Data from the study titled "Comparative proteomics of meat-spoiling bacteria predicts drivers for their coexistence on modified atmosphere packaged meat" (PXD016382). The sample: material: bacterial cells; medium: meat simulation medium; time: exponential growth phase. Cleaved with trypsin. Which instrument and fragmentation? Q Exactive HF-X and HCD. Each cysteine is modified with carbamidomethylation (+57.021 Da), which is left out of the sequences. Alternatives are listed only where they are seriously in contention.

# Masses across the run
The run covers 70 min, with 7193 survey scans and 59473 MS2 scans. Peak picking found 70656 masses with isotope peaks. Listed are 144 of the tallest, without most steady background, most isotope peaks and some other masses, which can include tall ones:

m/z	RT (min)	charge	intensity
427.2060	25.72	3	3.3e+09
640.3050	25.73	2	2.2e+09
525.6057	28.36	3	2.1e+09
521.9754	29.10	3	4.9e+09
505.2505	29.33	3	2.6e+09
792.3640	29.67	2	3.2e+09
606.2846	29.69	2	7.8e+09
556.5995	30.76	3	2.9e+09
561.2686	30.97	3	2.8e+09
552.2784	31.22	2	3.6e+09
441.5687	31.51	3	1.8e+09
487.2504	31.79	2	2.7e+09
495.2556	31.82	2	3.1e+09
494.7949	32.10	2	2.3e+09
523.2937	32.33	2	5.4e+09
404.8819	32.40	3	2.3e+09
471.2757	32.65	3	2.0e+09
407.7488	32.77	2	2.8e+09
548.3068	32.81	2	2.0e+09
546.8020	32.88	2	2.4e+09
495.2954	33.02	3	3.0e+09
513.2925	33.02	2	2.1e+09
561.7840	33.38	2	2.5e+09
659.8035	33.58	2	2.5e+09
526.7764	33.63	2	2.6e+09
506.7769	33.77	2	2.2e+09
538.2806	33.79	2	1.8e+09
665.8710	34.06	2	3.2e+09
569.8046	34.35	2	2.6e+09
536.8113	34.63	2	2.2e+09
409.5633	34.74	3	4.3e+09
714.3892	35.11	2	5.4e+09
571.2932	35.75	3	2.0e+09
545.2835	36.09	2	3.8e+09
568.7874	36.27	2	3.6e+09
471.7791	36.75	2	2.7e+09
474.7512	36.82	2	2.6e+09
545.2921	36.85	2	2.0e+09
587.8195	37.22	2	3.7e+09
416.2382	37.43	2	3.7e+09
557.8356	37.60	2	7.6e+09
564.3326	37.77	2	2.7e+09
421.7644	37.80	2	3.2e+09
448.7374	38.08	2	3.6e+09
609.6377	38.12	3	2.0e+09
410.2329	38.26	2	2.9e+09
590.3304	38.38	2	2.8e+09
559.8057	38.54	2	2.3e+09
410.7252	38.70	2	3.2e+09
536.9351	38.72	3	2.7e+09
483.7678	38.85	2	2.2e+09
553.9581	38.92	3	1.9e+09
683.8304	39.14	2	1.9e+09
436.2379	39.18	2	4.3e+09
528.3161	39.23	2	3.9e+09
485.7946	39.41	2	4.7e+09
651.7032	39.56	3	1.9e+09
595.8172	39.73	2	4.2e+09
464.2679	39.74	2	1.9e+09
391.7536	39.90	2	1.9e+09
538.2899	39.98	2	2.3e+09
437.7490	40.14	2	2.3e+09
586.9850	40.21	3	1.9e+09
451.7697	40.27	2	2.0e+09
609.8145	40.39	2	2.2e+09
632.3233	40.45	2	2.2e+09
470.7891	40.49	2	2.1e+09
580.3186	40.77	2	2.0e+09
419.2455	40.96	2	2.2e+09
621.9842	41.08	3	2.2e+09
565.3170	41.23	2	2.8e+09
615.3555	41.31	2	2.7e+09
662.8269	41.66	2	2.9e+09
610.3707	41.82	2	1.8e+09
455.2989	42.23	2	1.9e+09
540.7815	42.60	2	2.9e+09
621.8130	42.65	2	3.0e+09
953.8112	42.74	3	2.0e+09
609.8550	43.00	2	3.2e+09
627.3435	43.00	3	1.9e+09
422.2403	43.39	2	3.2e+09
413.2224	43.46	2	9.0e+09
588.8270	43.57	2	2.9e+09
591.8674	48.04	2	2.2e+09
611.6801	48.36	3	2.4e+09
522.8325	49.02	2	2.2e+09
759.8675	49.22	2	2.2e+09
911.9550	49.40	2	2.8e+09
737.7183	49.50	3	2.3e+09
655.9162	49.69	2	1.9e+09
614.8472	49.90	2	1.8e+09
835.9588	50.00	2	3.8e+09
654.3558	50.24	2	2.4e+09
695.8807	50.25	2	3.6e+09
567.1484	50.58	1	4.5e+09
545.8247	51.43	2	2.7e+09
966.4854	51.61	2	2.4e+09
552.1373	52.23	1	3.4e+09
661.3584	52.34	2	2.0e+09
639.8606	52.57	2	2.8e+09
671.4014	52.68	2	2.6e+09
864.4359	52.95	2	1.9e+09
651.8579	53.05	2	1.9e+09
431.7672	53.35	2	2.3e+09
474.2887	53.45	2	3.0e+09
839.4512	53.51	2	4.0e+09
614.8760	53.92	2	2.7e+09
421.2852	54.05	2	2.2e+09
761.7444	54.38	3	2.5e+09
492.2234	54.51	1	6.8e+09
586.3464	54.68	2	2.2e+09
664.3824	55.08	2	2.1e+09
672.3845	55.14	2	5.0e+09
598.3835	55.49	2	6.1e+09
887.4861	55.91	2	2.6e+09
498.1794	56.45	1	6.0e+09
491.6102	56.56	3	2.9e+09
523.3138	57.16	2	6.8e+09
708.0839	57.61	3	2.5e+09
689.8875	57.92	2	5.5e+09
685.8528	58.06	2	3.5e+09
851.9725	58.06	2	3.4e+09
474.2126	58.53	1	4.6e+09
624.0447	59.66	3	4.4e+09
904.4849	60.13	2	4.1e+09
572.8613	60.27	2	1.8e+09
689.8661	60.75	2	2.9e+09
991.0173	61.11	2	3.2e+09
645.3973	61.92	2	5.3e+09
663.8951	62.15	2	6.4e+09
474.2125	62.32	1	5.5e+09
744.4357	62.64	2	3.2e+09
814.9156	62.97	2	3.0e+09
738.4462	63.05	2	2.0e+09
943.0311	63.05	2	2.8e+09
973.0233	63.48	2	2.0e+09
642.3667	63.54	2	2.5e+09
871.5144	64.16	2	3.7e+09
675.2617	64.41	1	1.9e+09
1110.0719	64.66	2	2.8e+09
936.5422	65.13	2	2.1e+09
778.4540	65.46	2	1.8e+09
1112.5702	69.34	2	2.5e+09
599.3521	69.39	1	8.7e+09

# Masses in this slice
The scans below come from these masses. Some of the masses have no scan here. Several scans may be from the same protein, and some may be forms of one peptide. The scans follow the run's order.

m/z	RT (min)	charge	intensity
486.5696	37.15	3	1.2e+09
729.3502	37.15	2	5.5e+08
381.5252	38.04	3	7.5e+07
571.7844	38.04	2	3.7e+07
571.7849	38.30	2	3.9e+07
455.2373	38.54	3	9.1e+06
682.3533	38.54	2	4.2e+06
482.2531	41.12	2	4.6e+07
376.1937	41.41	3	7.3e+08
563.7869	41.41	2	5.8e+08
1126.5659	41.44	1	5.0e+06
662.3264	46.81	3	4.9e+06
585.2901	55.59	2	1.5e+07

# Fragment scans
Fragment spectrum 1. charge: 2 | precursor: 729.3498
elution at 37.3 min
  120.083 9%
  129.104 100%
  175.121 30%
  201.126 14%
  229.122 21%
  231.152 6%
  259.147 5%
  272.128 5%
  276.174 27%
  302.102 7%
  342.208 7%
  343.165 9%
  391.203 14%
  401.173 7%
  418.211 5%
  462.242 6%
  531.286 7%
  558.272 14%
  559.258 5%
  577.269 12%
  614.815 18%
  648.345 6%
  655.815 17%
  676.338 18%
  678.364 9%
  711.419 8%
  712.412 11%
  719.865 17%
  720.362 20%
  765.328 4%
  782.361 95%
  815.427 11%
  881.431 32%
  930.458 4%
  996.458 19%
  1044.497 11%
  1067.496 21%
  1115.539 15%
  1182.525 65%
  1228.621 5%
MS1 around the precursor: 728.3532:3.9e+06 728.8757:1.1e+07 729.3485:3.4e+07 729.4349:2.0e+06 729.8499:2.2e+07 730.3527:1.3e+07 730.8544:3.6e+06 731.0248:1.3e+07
Top candidate: FKDADVPMTYDR, 99%
Source protein: Arginine deiminase (arcA, A0AAW8RAT9)
Peaks accounted for:
175.121  y1
782.361  y6
881.431  y7
996.458  y8
1067.496  y9
1182.525  y10
655.815  y11^2
276.174  b2
391.203  b3
462.242  b4
577.269  b5
676.338  b6
765.328  y6-NH3
259.147  b2-NH3
559.258  b5-H2O
648.345  a6
302.102  internal DAD
401.173  internal DADV
120.083  imm F
Likely co-fragmented peptide: EVIANDHFINER (2+), giving b2 229.122, b3 342.208, y3 418.211, y5 678.364, y6 815.427, y7 930.458, y8 1044.497, y9 1115.539, y10 1228.621

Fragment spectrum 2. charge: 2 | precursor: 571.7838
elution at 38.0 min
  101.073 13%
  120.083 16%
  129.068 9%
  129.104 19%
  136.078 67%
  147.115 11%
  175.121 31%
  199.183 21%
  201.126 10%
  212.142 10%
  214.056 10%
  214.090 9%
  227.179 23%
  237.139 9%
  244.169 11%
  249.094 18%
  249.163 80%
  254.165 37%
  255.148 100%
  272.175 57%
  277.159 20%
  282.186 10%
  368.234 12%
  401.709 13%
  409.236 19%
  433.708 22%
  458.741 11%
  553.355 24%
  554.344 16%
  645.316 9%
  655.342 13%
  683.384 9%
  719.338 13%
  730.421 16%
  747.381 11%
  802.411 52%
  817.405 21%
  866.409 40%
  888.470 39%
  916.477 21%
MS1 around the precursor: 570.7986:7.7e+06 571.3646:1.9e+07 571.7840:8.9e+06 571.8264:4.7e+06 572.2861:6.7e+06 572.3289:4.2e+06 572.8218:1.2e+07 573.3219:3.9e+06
Top candidate: YIFM(+15.99)YHPR, 99%
Source protein: Arginine deiminase (arcA, A0AAW8RAT9)
Peaks accounted for:
175.121  y1
272.175  y2
409.236  y3
719.338  y5
866.409  y6
433.708  y6^2
277.159  b2
254.165  y2-H2O
255.148  y2-NH3
655.342  y5-CH4SO
802.411  y6-CH4SO
401.709  y6-CH4SO^2
249.163  a2
120.083  imm F
136.078  imm Y

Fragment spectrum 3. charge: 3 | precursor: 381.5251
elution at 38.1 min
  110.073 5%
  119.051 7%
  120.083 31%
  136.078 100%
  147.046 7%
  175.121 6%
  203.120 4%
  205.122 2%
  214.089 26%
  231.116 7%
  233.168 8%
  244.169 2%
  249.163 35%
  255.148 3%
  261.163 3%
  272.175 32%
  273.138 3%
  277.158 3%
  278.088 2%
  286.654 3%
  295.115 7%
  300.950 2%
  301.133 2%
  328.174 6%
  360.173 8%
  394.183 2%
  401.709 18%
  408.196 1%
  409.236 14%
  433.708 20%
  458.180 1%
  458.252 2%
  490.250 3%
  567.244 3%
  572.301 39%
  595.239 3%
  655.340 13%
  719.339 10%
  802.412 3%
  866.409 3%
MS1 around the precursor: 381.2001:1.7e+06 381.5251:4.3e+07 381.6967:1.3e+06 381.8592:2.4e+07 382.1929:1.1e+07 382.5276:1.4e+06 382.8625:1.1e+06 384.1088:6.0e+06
The same neutral mass as scan 2, at another charge and at about the same time. Shared peaks include that scan's b2, y1, y2, y3, y5, y6 and y6^2.
Top candidate: YIFM(+15.99)YHPR, 99%
Source protein: Arginine deiminase (arcA, A0AAW8RAT9)
Peaks accounted for:
175.121  y1
272.175  y2
409.236  y3
205.122  y3^2
572.301  y4
286.654  y4^2
719.339  y5
360.173  y5^2
866.409  y6
433.708  y6^2
490.250  y7^2
277.158  b2
255.148  y2-NH3
655.340  y5-CH4SO
328.174  y5-CH4SO^2
802.412  y6-CH4SO
401.709  y6-CH4SO^2
458.252  y7-CH4SO^2
249.163  a2
233.168  internal IF-CO
261.163  internal IF
273.138  internal YH-CO
295.115  internal FM(+15.99)
301.133  internal YH
458.180  internal FM(+15.99)Y
595.239  internal FM(+15.99)YH
110.073  imm H
120.083  imm F
136.078  imm Y

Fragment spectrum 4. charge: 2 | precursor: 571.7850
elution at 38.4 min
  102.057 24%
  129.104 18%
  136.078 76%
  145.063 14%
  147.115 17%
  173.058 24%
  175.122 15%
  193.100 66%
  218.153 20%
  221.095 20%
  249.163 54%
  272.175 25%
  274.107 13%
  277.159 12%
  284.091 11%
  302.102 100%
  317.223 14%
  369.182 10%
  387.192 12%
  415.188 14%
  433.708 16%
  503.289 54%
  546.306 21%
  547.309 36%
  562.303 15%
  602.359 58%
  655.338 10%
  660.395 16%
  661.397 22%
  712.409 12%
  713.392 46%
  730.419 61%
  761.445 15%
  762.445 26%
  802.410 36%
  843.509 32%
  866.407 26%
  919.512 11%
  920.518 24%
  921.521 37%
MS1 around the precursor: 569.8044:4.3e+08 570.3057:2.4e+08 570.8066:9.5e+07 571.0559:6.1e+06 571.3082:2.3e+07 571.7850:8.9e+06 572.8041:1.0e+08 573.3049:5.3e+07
The same neutral mass as scan 3, in a different charge state and at about the same time. Shared peaks include that scan's b2, y1, y2, y6 and y6^2.
Top candidate: YIFM(+15.99)YHPR, 90%
Source protein: Arginine deiminase (arcA, A0AAW8RAT9)
Peaks accounted for:
175.122  y1
272.175  y2
866.407  y6
433.708  y6^2
277.159  b2
655.338  y5-CH4SO
802.410  y6-CH4SO
249.163  a2
136.078  imm Y

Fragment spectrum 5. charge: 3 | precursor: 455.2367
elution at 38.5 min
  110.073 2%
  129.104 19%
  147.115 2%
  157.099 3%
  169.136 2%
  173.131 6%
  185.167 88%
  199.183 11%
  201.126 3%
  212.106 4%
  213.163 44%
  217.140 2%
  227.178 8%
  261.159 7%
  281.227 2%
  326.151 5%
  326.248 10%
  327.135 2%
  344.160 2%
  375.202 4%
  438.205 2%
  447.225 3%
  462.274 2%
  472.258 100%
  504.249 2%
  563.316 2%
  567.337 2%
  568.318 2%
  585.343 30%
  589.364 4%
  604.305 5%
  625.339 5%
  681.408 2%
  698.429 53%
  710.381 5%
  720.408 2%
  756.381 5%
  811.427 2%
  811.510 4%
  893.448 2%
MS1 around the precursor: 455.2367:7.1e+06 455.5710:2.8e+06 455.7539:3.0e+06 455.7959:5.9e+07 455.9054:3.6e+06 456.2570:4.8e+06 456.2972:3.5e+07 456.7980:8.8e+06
Top candidate: GVSLNHMYSVTR, 90%
Source protein: Arginine deiminase (arcA, A0AAW8RAT9)
Peaks accounted for:
462.274  y4
625.339  y5
756.381  y6
893.448  y7
447.225  y7^2
504.249  y8^2
604.305  y10^2
157.099  b2
129.104  a2
110.073  imm H

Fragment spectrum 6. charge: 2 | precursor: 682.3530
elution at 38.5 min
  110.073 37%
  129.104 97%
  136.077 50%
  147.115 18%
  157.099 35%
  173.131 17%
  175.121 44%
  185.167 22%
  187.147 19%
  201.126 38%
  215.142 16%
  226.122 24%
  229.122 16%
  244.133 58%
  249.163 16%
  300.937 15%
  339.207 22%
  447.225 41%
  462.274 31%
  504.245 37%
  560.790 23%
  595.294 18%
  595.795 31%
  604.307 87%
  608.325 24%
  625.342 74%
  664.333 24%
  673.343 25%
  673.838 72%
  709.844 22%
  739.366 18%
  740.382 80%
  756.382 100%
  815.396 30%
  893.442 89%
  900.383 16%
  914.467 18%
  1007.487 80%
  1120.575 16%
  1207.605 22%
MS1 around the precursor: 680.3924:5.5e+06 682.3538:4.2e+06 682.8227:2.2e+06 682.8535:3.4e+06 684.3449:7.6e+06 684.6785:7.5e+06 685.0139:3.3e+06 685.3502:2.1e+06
Same neutral mass as scan 5, at another charge and at about the same time. Shared peaks include scan 5's b2, y4, y5, y6, y7, y7^2, y8^2 and y10^2.
Top candidate: GVSLNHMYSVTR, 99%
Source protein: Arginine deiminase (arcA, A0AAW8RAT9)
Peaks accounted for:
175.121  y1
462.274  y4
625.342  y5
756.382  y6
893.442  y7
447.225  y7^2
1007.487  y8
504.245  y8^2
1120.575  y9
560.790  y9^2
1207.605  y10
604.307  y10^2
157.099  b2
244.133  b3
608.325  b6
739.366  b7
595.294  b11^2
595.795  y10-NH3^2
226.122  b3-H2O
339.207  b4-H2O
129.104  a2
673.343  precursor-H2O^2
673.838  precursor-NH3^2
173.131  internal SL-CO
201.126  internal SL
110.073  imm H
136.077  imm Y

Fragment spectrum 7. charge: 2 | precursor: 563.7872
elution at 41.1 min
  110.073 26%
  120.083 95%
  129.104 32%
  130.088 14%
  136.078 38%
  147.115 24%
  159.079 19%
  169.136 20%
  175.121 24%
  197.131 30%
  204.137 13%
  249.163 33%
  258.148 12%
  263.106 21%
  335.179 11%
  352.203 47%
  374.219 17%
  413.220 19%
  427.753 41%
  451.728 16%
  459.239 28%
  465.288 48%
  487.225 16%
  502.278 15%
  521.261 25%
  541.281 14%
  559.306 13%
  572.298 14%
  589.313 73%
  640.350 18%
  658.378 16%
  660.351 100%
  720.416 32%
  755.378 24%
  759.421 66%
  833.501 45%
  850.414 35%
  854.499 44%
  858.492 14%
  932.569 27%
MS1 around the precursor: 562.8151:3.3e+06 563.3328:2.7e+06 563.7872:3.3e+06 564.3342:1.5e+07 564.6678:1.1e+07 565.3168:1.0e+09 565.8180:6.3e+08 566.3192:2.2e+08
Against scan 3, this peptide measures about 15.99 Da lighter. The peaks in common include that scan's y1 and y4. Moved by the same mass: that scan's y6 to 850.414.
Top candidate: YIFMYHPR, 90%
Source protein: Arginine deiminase (arcA, A0AAW8RAT9)
Peaks accounted for:
175.121  y1
572.298  y4
850.414  y6
249.163  a2
110.073  imm H
120.083  imm F
136.078  imm Y

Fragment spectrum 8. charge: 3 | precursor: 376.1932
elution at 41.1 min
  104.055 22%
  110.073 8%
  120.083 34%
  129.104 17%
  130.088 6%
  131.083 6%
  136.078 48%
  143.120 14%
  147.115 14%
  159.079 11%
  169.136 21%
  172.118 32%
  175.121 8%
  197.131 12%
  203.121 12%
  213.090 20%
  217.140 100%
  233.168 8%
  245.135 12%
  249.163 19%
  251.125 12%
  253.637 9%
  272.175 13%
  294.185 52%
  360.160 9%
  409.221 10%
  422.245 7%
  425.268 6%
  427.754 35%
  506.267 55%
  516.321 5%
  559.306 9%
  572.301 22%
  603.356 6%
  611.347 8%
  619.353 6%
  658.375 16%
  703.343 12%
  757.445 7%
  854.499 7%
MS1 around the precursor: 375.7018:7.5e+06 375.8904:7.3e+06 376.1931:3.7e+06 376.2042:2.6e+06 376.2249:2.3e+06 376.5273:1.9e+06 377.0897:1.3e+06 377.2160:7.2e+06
Compared with scan 2, the neutral mass is about 16.00 Da lighter. Shared peaks include that scan's y1 and y2. Shifted by that mass: scan 2's y5 to 703.343.
Top candidate: YIFMYHPR, 98%
Source protein: Arginine deiminase (arcA, A0AAW8RAT9)
Peaks accounted for:
175.121  y1
272.175  y2
572.301  y4
703.343  y5
249.163  a2
104.055  imm M
110.073  imm H
120.083  imm F
136.078  imm Y

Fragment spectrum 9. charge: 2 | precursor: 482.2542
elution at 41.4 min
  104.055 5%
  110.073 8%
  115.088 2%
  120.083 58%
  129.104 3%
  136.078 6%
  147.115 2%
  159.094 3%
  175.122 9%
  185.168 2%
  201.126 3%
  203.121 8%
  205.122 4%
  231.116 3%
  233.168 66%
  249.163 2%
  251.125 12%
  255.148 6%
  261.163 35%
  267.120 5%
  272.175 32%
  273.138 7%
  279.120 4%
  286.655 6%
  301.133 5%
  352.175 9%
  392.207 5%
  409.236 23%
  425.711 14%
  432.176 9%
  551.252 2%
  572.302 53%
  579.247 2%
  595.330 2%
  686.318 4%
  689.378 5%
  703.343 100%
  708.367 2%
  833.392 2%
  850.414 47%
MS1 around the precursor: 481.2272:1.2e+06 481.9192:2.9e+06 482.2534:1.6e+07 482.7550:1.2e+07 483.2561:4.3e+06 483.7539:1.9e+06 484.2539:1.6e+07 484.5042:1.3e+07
Relative to scan 8, the neutral mass is about 163.06 Da lighter. The peaks in common include scan 8's y1, y2, y4 and y5.
Top candidate: IFMYHPR, 99%
Source protein: Arginine deiminase (arcA, A0AAW8RAT9)
Peaks accounted for:
175.122  y1
272.175  y2
409.236  y3
572.302  y4
286.655  y4^2
703.343  y5
352.175  y5^2
850.414  y6
425.711  y6^2
261.163  b2
392.207  b3
255.148  y2-NH3
686.318  y5-NH3
833.392  y6-NH3
233.168  a2
251.125  internal FM-CO
273.138  internal YH-CO
279.120  internal FM
301.133  internal YH
432.176  internal MYH
579.247  internal FMYH
104.055  imm M
110.073  imm H
120.083  imm F
136.078  imm Y

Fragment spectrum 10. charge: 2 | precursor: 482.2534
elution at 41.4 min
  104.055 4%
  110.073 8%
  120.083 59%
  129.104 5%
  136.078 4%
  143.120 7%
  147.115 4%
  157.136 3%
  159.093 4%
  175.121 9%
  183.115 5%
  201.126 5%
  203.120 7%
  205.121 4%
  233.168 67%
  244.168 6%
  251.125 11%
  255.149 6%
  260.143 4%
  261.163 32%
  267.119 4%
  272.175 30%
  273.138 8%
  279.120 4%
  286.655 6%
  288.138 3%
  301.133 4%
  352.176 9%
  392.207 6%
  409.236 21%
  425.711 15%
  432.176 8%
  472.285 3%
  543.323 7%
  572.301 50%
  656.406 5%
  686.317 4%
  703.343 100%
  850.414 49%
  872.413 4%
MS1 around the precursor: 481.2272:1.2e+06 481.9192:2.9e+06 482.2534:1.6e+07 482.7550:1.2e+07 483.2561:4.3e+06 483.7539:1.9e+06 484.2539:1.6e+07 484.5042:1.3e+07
Same precursor as scan 9 and at about the same time. The peaks in common include that scan's y2, y3, y4, y4^2, y5, y5^2, y6 and y6^2.
Top candidate: IFMYHPR, 99%
Source protein: Arginine deiminase (arcA, A0AAW8RAT9)
Peaks accounted for:
175.121  y1
272.175  y2
409.236  y3
572.301  y4
286.655  y4^2
703.343  y5
352.176  y5^2
850.414  y6
425.711  y6^2
261.163  b2
392.207  b3
255.149  y2-NH3
686.317  y5-NH3
233.168  a2
251.125  internal FM-CO
273.138  internal YH-CO
279.120  internal FM
301.133  internal YH
432.176  internal MYH
104.055  imm M
110.073  imm H
120.083  imm F
136.078  imm Y

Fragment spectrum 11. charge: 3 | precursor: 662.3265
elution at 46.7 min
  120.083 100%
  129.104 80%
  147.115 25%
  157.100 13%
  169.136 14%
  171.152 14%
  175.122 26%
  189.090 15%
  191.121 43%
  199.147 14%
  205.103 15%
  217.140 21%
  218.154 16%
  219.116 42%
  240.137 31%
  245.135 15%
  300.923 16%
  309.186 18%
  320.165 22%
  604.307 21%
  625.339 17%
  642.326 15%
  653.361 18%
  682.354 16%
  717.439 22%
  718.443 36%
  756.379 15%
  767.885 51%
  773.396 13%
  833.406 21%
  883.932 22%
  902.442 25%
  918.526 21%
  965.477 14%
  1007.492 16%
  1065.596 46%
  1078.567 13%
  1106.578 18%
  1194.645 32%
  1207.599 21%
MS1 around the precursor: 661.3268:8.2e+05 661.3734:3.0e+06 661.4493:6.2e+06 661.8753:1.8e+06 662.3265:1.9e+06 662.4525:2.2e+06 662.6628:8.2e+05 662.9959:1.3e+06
Compared with scan 6, this peptide measures about 621.27 Da heavier. The peaks in common include that scan's y1, y5, y6, y8, y10 and y10^2.
Top candidate: FATMGNGVSLNHMYSVTR, 99%
Source protein: Arginine deiminase (arcA, A0AAW8RAT9)
Peaks accounted for:
175.122  y1
625.339  y5
756.379  y6
1007.492  y8
1207.599  y10
604.307  y10^2
682.354  y12^2
767.885  y14^2
833.406  y15^2
883.932  y16^2
219.116  b2
320.165  b3
191.121  a2
129.104  internal GV-CO
157.100  internal GV
120.083  imm F

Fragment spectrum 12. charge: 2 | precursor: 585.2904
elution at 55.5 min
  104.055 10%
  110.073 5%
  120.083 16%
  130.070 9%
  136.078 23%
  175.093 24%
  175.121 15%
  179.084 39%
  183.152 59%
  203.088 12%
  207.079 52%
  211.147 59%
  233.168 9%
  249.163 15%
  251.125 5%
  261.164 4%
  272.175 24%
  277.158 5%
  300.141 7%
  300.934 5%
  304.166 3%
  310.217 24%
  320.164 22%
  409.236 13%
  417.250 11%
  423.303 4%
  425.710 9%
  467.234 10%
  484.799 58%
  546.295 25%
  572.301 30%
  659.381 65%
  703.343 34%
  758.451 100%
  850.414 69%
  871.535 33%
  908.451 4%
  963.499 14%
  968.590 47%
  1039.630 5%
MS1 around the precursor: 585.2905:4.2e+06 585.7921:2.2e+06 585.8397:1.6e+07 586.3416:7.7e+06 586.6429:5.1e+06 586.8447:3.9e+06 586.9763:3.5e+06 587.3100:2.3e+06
Against scan 7, the neutral mass is about 43.01 Da heavier. Recurring here: scan 7's y1, y4 and y6.
Top candidate: (+43.01)-YIFMYHPR, 90%
Source protein: Arginine deiminase (arcA, A0AAW8RAT9)
Peaks accounted for:
175.121  y1
272.175  y2
409.236  y3
572.301  y4
703.343  y5
850.414  y6
425.710  y6^2
963.499  y7
207.079  b1
320.164  b2
467.234  b3
179.084  a1
104.055  imm M
110.073  imm H
120.083  imm F
136.078  imm Y

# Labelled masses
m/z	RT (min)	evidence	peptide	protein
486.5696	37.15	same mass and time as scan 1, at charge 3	FKDADVPMTYDR	arcA
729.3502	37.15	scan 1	FKDADVPMTYDR	arcA
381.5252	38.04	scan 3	YIFM(+15.99)YHPR	arcA
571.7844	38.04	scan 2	YIFM(+15.99)YHPR	arcA
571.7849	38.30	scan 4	YIFM(+15.99)YHPR	arcA
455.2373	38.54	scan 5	GVSLNHMYSVTR	arcA
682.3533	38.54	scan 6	GVSLNHMYSVTR	arcA
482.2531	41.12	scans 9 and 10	IFMYHPR	arcA
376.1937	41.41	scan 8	YIFMYHPR	arcA
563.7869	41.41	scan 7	YIFMYHPR	arcA
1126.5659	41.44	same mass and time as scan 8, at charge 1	YIFMYHPR	arcA
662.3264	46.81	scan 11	FATMGNGVSLNHMYSVTR	arcA
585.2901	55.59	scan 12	(+43.01)-YIFMYHPR	arcA

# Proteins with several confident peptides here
- Scans 1, 2, 3, 4, 5, 6, 7, 8, 9, 10, 11 and 12: 5 peptides of Arginine deiminase (arcA, A0AAW8RAT9). These scans cover residues 166-183 and 192-211 of its 412 residues.